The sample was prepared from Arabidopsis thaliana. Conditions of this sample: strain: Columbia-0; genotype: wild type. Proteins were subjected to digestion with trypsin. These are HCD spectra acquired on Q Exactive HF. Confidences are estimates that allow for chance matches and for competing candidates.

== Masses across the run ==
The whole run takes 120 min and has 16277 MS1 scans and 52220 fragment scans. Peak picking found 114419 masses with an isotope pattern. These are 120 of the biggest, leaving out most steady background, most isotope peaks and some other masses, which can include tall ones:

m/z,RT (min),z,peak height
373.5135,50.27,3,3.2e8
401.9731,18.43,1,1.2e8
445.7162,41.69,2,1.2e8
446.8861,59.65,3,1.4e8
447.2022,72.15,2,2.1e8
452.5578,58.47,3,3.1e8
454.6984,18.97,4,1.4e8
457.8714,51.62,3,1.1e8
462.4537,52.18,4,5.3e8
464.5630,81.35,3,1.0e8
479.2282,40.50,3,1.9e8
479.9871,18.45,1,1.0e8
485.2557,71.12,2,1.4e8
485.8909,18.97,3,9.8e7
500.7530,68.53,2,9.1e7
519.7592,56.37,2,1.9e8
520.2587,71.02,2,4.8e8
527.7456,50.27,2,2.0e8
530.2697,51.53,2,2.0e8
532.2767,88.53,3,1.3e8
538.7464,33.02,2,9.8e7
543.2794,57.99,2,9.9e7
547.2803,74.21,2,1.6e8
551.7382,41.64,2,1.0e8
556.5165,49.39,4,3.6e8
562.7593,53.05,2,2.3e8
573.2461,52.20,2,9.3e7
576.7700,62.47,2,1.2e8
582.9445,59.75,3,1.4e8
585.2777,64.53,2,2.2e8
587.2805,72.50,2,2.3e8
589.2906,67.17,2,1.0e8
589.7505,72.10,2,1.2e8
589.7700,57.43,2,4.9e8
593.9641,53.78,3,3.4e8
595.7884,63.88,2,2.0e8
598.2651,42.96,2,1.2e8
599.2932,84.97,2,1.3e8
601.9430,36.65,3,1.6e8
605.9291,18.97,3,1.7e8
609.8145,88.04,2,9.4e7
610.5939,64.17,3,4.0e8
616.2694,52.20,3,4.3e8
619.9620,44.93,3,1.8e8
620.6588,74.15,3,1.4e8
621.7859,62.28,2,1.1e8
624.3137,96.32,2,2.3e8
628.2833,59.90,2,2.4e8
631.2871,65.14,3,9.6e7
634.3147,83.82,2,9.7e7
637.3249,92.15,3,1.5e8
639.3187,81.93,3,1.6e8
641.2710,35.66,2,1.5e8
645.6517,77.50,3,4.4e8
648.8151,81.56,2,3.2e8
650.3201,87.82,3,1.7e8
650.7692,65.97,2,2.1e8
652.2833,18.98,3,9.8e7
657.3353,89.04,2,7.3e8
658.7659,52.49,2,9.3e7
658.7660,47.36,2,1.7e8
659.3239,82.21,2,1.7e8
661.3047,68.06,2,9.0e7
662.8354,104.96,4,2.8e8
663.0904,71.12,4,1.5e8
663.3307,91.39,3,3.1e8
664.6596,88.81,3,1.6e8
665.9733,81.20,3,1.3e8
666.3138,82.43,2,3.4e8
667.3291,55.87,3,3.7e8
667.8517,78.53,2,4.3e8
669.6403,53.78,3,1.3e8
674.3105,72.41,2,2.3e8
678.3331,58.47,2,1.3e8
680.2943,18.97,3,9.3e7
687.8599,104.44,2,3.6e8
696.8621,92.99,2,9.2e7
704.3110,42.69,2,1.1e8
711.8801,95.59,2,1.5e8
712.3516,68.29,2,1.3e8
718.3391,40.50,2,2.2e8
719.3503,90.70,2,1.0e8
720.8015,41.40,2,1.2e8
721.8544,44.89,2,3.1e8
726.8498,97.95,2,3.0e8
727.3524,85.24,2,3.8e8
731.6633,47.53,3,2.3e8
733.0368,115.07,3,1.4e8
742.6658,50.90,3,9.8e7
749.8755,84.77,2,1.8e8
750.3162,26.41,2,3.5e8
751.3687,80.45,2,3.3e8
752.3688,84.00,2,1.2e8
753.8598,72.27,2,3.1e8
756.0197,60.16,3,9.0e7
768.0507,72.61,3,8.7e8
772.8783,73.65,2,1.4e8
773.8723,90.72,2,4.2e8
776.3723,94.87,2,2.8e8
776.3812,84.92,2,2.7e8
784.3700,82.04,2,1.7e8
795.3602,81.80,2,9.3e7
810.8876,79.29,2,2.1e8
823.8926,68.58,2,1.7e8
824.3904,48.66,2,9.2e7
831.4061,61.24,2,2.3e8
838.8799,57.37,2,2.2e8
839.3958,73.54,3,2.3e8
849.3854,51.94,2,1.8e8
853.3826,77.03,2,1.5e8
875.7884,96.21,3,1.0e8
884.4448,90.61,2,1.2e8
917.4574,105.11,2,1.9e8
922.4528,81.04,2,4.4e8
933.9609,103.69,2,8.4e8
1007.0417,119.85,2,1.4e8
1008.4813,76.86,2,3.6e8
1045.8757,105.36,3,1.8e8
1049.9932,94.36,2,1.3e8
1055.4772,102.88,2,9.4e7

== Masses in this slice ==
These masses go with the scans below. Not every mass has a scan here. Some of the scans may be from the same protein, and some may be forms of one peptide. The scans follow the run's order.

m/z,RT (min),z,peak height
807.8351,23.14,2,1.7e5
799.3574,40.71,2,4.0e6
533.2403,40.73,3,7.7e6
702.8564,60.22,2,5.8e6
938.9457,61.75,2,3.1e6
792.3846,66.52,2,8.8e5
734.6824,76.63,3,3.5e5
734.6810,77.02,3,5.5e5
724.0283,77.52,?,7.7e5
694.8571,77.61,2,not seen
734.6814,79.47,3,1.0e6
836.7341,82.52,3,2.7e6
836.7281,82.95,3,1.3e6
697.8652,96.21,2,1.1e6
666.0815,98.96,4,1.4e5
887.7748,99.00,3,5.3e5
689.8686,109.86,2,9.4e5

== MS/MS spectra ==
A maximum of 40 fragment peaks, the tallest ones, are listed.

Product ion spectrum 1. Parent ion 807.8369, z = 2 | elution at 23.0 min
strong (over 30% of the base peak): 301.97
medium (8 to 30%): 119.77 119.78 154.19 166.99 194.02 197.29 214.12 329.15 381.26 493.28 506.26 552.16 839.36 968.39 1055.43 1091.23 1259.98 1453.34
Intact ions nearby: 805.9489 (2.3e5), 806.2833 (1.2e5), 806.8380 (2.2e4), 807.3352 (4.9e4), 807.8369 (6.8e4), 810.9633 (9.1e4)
Best hit: VNDETSEGTTM(ox)EER as its M+1 isotope [fairly high, 90%]
From: Pseudouridine synthase I TruA alpha/beta domain-containing protein (At1g20370, A0A654EMB0)
Assignments: {"839.36": "y7", "968.39": "y8", "1055.43": "y9", "214.12": "b2", "329.15": "b3"}

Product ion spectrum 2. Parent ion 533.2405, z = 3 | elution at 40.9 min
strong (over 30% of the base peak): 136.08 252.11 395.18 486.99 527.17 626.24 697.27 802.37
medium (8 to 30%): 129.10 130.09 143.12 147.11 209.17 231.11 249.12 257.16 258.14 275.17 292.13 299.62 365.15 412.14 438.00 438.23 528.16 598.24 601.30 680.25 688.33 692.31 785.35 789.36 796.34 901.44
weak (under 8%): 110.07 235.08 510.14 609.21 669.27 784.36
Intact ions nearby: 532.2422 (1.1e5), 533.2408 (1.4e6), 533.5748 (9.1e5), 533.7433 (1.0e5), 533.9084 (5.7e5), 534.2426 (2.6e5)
Best hit: NHC(cam)DVAVNSYYQK [high, 99%]
From: Carbohydrate-binding X8 domain-containing protein (At1g26450, Q9FZD0) (or a close relative)
Assignments: {"147.11": "y1", "275.17": "y2", "438.23": "y3", "601.30": "y4", "688.33": "y5", "802.37": "y6", "901.44": "y7", "252.11": "b2", "412.14": "b3", "527.17": "b4", "626.24": "b5", "697.27": "b6", "796.34": "b7", "129.10": "y1-H2O", "130.09": "y1-NH3", "257.16": "y2-H2O", "258.14": "y2-NH3", "784.36": "y6-H2O", "785.35": "y6-NH3", "235.08": "b2-NH3", "510.14": "b4-NH3", "609.21": "b5-NH3", "680.25": "b6-NH3", "598.24": "a5", "292.13": "internal YQ", "365.15": "internal NSY", "110.07": "Imm-H", "136.08": "Imm-Y"}

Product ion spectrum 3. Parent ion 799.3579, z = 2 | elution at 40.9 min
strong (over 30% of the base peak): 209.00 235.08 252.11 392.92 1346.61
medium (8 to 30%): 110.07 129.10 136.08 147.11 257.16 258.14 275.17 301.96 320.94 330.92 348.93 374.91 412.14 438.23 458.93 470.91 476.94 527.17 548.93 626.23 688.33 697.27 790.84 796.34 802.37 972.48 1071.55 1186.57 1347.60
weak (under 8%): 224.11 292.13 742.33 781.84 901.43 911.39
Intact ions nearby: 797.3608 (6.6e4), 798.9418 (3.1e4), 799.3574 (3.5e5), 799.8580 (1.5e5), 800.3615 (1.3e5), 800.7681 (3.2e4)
The same neutral mass as scan 2, at another charge and at about the same time. The peaks in common include scan 2's b6, b7, y1, y2, y3, y5, y6 and y7.
Best hit: NHC(cam)DVAVNSYYQK [high, 99%]
From: Carbohydrate-binding X8 domain-containing protein (At1g26450, Q9FZD0) (or a close relative)
Assignments: {"147.11": "y1", "275.17": "y2", "438.23": "y3", "688.33": "y5", "802.37": "y6", "901.43": "y7", "972.48": "y8", "1071.55": "y9", "1186.57": "y10", "1346.61": "y11", "742.33": "y12++", "252.11": "b2", "412.14": "b3", "527.17": "b4", "626.23": "b5", "697.27": "b6", "796.34": "b7", "129.10": "y1-H2O", "257.16": "y2-H2O", "258.14": "y2-NH3", "235.08": "b2-NH3", "224.11": "a2", "790.84": "prec-NH3++", "292.13": "internal YQ", "110.07": "Imm-H", "136.08": "Imm-Y"}

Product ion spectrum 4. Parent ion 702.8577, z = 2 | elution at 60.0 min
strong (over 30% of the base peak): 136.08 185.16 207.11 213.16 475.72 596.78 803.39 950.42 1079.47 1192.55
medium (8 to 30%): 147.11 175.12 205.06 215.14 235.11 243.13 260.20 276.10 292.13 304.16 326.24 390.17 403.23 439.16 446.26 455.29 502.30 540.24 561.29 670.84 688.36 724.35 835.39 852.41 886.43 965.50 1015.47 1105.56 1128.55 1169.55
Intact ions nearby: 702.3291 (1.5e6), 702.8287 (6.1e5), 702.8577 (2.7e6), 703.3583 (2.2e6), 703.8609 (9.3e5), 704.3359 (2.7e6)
Best hit: LVLEM(ox)N(deam)GEVVER [high, 99%]
From: NADH dehydrogenase [ubiquinone] iron-sulfur protein 2 (NAD7, P93306)
Assignments: {"175.12": "y1", "304.16": "y2", "403.23": "y3", "502.30": "y4", "688.36": "y6", "803.39": "y7", "950.42": "y8", "475.72": "y8++", "1079.47": "y9", "540.24": "y9++", "1192.55": "y10", "596.78": "y10++", "213.16": "b2", "326.24": "b3", "455.29": "b4", "886.43": "y8-CH4SO", "1015.47": "y9-CH4SO", "1128.55": "y10-CH4SO", "185.16": "a2", "215.14": "internal LE-CO", "243.13": "internal LE", "390.17": "internal LEM(ox)"}

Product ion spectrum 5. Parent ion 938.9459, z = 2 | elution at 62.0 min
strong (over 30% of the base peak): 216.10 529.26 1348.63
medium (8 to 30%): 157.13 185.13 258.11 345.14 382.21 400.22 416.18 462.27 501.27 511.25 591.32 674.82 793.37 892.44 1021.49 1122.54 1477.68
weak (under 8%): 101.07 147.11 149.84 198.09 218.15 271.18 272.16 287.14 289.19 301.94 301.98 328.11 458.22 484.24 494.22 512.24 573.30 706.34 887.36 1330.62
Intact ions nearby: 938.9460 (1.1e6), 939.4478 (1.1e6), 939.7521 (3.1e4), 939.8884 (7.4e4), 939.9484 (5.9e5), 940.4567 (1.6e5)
Best hit: IASQEPETEVSDEPFAK [high, 99%]
From: hypothetical protein (AT9943_LOCUS13719, A0A7G2EXP0)
Assignments: {"147.11": "y1", "218.15": "y2", "462.27": "y4", "591.32": "y5", "706.34": "y6", "793.37": "y7", "892.44": "y8", "1021.49": "y9", "511.25": "y9++", "1122.54": "y10", "1348.63": "y12", "674.82": "y12++", "1477.68": "y13", "185.13": "b2", "272.16": "b3", "400.22": "b4", "529.26": "b5", "573.30": "y5-H2O", "1330.62": "y12-H2O", "382.21": "b4-H2O", "512.24": "b5-NH3", "157.13": "a2", "501.27": "a5", "198.09": "internal SQ-H2O", "216.10": "internal SQ", "258.11": "internal QE", "287.14": "internal ASQ", "345.14": "internal SQE", "416.18": "internal ASQE", "101.07": "Imm-Q"}

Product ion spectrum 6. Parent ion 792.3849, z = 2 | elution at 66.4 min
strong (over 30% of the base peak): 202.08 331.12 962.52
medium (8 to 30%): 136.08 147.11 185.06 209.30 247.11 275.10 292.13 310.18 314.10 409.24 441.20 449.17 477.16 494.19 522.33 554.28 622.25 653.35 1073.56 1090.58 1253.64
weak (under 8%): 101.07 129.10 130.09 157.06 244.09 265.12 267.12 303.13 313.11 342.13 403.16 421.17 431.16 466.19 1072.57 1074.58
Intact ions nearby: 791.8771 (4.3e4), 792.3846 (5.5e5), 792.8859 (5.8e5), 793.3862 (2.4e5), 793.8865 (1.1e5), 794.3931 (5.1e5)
Best hit: SNEYQPDEVIVYK [high, 99%]
From: Pseudouridine synthase I TruA alpha/beta domain-containing protein (At1g20370, A0A654EMB0)
Assignments: {"147.11": "y1", "310.18": "y2", "409.24": "y3", "522.33": "y4", "962.52": "y8", "1090.58": "y9", "1253.64": "y10", "202.08": "b2", "331.12": "b3", "494.19": "b4", "622.25": "b5", "129.10": "y1-H2O", "130.09": "y1-NH3", "1072.57": "y9-H2O", "1073.56": "y9-NH3", "185.06": "b2-NH3", "313.11": "b3-H2O", "314.10": "b3-NH3", "477.16": "b4-NH3", "303.13": "a3", "466.19": "a4", "244.09": "internal NE", "292.13": "internal YQ", "342.13": "internal PDE", "403.16": "internal EYQ-H2O", "421.17": "internal EYQ", "441.20": "internal PDEV", "554.28": "internal PDEVI", "653.35": "internal PDEVIV", "101.07": "Imm-Q", "136.08": "Imm-Y"}

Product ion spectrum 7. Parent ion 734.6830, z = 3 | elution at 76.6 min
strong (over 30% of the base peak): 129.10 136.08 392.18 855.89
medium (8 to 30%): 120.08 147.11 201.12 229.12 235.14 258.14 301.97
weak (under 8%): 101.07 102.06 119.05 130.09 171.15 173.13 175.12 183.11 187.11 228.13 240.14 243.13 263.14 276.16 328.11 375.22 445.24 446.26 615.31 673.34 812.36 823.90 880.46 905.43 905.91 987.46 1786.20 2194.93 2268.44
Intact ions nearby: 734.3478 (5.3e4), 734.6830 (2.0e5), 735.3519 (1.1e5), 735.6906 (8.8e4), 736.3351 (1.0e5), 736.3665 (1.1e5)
Best hit: LDYVSM(ox)MAQEHAYSLAVEK as its M+1 isotope [low, 55%]; LDYVSMM(ox)AQEHAYSLAVEK as its M+1 isotope [low, 45%]
From: NADH dehydrogenase [ubiquinone] iron-sulfur protein 2 (NAD7, P93306)
Assignments, assuming the first: {"147.11": "y1", "276.16": "y2", "375.22": "y3", "446.26": "y4", "673.34": "y12++", "855.89": "y15++", "905.43": "y16++", "229.12": "b2", "392.18": "b3", "129.10": "y1-H2O", "130.09": "y1-NH3", "258.14": "y2-H2O", "823.90": "y15-CH4SO++", "201.12": "a2", "187.11": "internal VS", "235.14": "internal YV-CO", "263.14": "internal YV", "101.07": "Imm-Q", "102.06": "Imm-E", "136.08": "Imm-Y"}

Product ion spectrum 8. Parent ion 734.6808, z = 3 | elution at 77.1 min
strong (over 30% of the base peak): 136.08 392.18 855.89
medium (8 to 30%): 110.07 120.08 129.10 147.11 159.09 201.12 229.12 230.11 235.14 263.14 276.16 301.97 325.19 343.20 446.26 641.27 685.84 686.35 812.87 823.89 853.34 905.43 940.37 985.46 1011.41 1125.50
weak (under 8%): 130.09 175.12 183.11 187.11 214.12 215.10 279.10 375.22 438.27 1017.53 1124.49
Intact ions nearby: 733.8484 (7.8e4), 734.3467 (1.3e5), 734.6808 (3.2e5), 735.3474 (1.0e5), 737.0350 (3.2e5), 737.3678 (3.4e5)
Best hit: LDYVSM(ox)MAQEHAYSLAVEK as its M+1 isotope [low, 45%]; LDYVSMM(ox)AQEHAYSLAVEK as its M+1 isotope [low, 40%]
From: NADH dehydrogenase [ubiquinone] iron-sulfur protein 2 (NAD7, P93306)
Assignments, assuming the first: {"147.11": "y1", "276.16": "y2", "375.22": "y3", "446.26": "y4", "1017.53": "y9", "855.89": "y15++", "905.43": "y16++", "229.12": "b2", "392.18": "b3", "129.10": "y1-H2O", "130.09": "y1-NH3", "823.89": "y15-CH4SO++", "201.12": "a2", "187.11": "internal VS", "235.14": "internal YV-CO", "263.14": "internal YV", "279.10": "internal DY", "110.07": "Imm-H", "136.08": "Imm-Y"}

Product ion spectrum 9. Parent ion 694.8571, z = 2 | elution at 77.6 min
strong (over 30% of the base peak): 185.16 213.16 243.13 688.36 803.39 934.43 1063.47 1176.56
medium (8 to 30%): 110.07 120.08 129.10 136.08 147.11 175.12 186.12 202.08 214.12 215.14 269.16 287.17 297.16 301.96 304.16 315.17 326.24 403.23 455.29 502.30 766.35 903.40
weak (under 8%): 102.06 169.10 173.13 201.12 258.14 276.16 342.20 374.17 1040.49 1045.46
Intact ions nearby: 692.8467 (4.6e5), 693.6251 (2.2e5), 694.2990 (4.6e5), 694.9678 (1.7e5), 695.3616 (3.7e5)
Compared with scan 4, the neutral mass is about 16.00 Da lighter. The peaks in common include that scan's b3, b4, y1, y2, y3, y4, y6 and y7. Moved by the same mass: scan 4's y8 to 934.43, y9 to 1063.47, y10 to 1176.56.
Best hit: LVLEMN(deam)GEVVER [high, 99%]
From: NADH dehydrogenase [ubiquinone] iron-sulfur protein 2 (NAD7, P93306)
Assignments: {"175.12": "y1", "304.16": "y2", "403.23": "y3", "502.30": "y4", "688.36": "y6", "803.39": "y7", "934.43": "y8", "1063.47": "y9", "1176.56": "y10", "213.16": "b2", "326.24": "b3", "455.29": "b4", "1045.46": "y9-H2O", "185.16": "a2", "215.14": "internal LE-CO", "243.13": "internal LE", "342.20": "internal VLE", "374.17": "internal LEM", "102.06": "Imm-E"}

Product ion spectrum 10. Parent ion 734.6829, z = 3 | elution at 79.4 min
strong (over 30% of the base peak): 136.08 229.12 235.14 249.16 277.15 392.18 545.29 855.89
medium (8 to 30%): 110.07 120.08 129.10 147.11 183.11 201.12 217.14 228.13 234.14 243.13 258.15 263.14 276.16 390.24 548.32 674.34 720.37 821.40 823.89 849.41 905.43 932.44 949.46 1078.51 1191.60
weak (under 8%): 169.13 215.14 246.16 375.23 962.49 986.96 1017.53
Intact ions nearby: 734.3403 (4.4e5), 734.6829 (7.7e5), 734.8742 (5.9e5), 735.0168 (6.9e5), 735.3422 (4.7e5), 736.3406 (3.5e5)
Best hit: LDYVSM(ox)MAQEHAYSLAVEK as its M+1 isotope [low, 45%]; LDYVSMM(ox)AQEHAYSLAVEK as its M+1 isotope [low, 45%]
From: NADH dehydrogenase [ubiquinone] iron-sulfur protein 2 (NAD7, P93306)
Assignments, assuming the first: {"147.11": "y1", "276.16": "y2", "375.23": "y3", "1017.53": "y9", "855.89": "y15++", "905.43": "y16++", "986.96": "y17++", "229.12": "b2", "392.18": "b3", "129.10": "y1-H2O", "258.15": "y2-H2O", "823.89": "y15-CH4SO++", "201.12": "a2", "110.07": "Imm-H", "136.08": "Imm-Y"}

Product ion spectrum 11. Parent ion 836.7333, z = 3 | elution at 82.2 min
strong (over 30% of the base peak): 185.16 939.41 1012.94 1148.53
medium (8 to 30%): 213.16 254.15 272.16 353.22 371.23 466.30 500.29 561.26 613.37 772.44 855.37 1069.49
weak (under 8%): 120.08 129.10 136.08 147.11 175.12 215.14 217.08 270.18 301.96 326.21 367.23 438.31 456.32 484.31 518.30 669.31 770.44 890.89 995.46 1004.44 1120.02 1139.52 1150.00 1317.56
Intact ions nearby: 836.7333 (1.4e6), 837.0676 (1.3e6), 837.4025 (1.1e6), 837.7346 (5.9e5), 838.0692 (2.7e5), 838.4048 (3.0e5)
Best hit: VIGTIFPAPC(cam)DNLDRYDEQER [high, 99%]
From: At3g42950/F18P9_110 (Q8H1N7)
Assignments: {"175.12": "y1", "561.26": "y4", "995.46": "y7", "669.31": "y10++", "855.37": "y13++", "890.89": "y14++", "939.41": "y15++", "1012.94": "y16++", "1069.49": "y17++", "1120.02": "y18++", "1148.53": "y19++", "213.16": "b2", "270.18": "b3", "371.23": "b4", "484.31": "b5", "1004.44": "y16-NH3++", "1139.52": "y19-H2O++", "353.22": "b4-H2O", "466.30": "b5-H2O", "613.37": "b6-H2O", "185.16": "a2", "456.32": "a5", "215.14": "internal TI", "254.15": "internal IGT-H2O", "272.16": "internal IGT", "120.08": "Imm-F", "136.08": "Imm-Y"}

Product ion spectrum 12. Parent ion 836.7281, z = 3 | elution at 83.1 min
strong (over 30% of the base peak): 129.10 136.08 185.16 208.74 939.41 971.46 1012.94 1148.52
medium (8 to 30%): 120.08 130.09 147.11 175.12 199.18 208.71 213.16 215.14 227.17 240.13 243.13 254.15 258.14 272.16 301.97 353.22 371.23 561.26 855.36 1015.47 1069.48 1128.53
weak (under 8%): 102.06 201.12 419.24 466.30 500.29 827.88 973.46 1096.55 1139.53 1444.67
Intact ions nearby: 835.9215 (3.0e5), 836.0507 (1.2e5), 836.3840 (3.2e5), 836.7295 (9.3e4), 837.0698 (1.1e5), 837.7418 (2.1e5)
The same precursor as scan 11. The peaks in common include scan 11's b4, y1, y4, y13++, y15++, y16++, y17++ and y19++.
Best hit: VIGTIFPAPC(cam)DNLDRYDEQER [fairly high, 90%]
From: At3g42950/F18P9_110 (Q8H1N7)
Assignments: {"175.12": "y1", "561.26": "y4", "855.36": "y13++", "939.41": "y15++", "1012.94": "y16++", "1069.48": "y17++", "1148.52": "y19++", "213.16": "b2", "371.23": "b4", "1139.53": "y19-H2O++", "353.22": "b4-H2O", "466.30": "b5-H2O", "185.16": "a2", "215.14": "internal TI", "254.15": "internal IGT-H2O", "272.16": "internal IGT", "102.06": "Imm-E", "120.08": "Imm-F", "136.08": "Imm-Y"}

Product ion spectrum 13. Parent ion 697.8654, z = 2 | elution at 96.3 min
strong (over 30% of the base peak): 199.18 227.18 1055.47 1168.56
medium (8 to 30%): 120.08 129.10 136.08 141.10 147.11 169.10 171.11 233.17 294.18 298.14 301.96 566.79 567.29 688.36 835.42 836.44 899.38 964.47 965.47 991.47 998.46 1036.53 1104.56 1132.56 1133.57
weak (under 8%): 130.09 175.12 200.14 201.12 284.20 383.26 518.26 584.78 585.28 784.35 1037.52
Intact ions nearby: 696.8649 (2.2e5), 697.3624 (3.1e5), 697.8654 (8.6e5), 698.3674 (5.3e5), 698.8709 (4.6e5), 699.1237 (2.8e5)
Best hit: IILGVDDM(ox)DIFK [low, 50%]; LILGVDDM(ox)DIFK [low, 50%]
From: Probable alpha,alpha-trehalose-phosphate synthase [UDP-forming] 10 (TPS10, O80738) (or a close relative)
Assignments, assuming the first: {"147.11": "y1", "294.18": "y2", "784.35": "y6", "899.38": "y7", "998.46": "y8", "1055.47": "y9", "1168.56": "y10", "584.78": "y10++", "227.18": "b2", "129.10": "y1-H2O", "130.09": "y1-NH3", "991.47": "y9-CH4SO", "1104.56": "y10-CH4SO", "199.18": "a2", "171.11": "internal LG", "284.20": "internal ILG", "383.26": "internal ILGV", "120.08": "Imm-F", "585.28": "y10++ 13C"}

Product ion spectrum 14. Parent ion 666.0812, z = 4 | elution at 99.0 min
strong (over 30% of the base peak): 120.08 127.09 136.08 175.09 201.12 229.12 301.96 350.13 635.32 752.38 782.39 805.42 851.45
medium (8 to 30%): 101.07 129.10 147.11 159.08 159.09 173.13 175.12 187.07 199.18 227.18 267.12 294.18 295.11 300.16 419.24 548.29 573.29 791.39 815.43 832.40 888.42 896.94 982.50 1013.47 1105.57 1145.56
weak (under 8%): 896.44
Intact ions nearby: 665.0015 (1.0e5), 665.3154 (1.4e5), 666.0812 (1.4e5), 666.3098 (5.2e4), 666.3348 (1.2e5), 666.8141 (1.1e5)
Best hit: DLAAVEHNYPLKDDPSIFSEMIR as its M+1 isotope [high, 99%]
From: F-box/kelch-repeat protein At3g06240 (At3g06240, Q8GXC7)
Assignments: {"175.12": "y1", "419.24": "y3", "548.29": "y4", "635.32": "y5", "782.39": "y6", "982.50": "y8", "1145.56": "y19++", "229.12": "b2", "300.16": "b3", "1013.47": "b9", "791.39": "b14++", "832.40": "b8-H2O", "201.12": "a2", "120.08": "Imm-F", "136.08": "Imm-Y"}

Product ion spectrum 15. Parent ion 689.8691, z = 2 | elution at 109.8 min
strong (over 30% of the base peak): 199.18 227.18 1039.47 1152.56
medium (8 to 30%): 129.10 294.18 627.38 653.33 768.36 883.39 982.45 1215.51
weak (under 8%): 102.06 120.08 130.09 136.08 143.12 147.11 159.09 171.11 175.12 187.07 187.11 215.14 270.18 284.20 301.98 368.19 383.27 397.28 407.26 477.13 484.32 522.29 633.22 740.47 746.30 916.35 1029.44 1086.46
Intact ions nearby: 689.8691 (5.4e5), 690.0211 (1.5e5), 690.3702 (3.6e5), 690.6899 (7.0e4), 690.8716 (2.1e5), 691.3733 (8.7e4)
Best hit: IILGVDDMDIFK [low, 50%]; LILGVDDMDIFK [low, 50%]
From: Probable alpha,alpha-trehalose-phosphate synthase [UDP-forming] 10 (TPS10, O80738) (or a close relative)
Assignments, assuming the first: {"147.11": "y1", "294.18": "y2", "407.26": "y3", "522.29": "y4", "653.33": "y5", "768.36": "y6", "883.39": "y7", "982.45": "y8", "1039.47": "y9", "1152.56": "y10", "227.18": "b2", "397.28": "b4", "129.10": "y1-H2O", "130.09": "y1-NH3", "199.18": "a2", "143.12": "internal LG-CO", "171.11": "internal LG", "270.18": "internal LGV", "284.20": "internal ILG", "383.27": "internal ILGV", "477.13": "internal DDMD", "120.08": "Imm-F"}
Likely interfering peptide: DGWFHTGDIGEILPNGVLK, charge 3, m/z 690.02; its peaks: y6 627.38, y7 740.47, b9 1029.44, b10 1086.46, b11 1215.51

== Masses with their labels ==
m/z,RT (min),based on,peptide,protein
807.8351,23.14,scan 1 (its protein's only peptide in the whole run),VNDETSEGTTM(ox)EER as its M+1 isotope,Pseudouridine synthase I TruA alpha/beta domain-containing protein (A0A654EMB0) (rests on one peptide)
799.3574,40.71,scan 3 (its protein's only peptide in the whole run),NHC(cam)DVAVNSYYQK,At1g26450 (or a close relative) (rests on one peptide)
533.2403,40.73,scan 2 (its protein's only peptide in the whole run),NHC(cam)DVAVNSYYQK,At1g26450 (or a close relative) (rests on one peptide)
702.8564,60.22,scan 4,LVLEM(ox)N(deam)GEVVER,NAD7
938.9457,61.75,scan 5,IASQEPETEVSDEPFAK,hypothetical protein (A0A7G2EXP0)
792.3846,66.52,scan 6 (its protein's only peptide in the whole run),SNEYQPDEVIVYK,Pseudouridine synthase I TruA alpha/beta domain-containing protein (A0A654EMB0) (rests on one peptide)
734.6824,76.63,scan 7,LDYVSM(ox)MAQEHAYSLAVEK as its M+1 isotope (site uncertain),NAD7
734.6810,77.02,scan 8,LDYVSM(ox)MAQEHAYSLAVEK as its M+1 isotope (site uncertain),NAD7
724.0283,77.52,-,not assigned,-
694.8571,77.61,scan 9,LVLEMN(deam)GEVVER,NAD7
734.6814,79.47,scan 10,LDYVSM(ox)MAQEHAYSLAVEK as its M+1 isotope (site uncertain),NAD7
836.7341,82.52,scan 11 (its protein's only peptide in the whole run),VIGTIFPAPC(cam)DNLDRYDEQER,At3g42950/F18P9_110 (Q8H1N7) (rests on one peptide)
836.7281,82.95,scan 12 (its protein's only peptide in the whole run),VIGTIFPAPC(cam)DNLDRYDEQER,At3g42950/F18P9_110 (Q8H1N7) (rests on one peptide)
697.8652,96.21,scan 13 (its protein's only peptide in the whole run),IILGVDDM(ox)DIFK (I or L uncertain),TPS10 (or a close relative) (rests on one peptide)
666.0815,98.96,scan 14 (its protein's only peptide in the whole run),DLAAVEHNYPLKDDPSIFSEMIR as its M+1 isotope,At3g06240 (rests on one peptide)
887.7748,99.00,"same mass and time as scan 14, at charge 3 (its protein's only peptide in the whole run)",DLAAVEHNYPLKDDPSIFSEMIR as its M+1 isotope,At3g06240 (rests on one peptide)
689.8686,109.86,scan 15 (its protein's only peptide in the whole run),IILGVDDMDIFK (I or L uncertain),TPS10 (or a close relative) (rests on one peptide)

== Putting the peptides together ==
- Scans 1 and 6: 2 peptides of Pseudouridine synthase I TruA alpha/beta domain-containing protein (At1g20370, A0A654EMB0). These scans cover residues 492-504 and 527-540 of its 549 residues.
- Scans 4, 7, 8, 9 and 10: 2 peptides of NADH dehydrogenase [ubiquinone] iron-sulfur protein 2 (NAD7, P93306). These scans cover residues 28-39 and 70-88 of its 394 residues.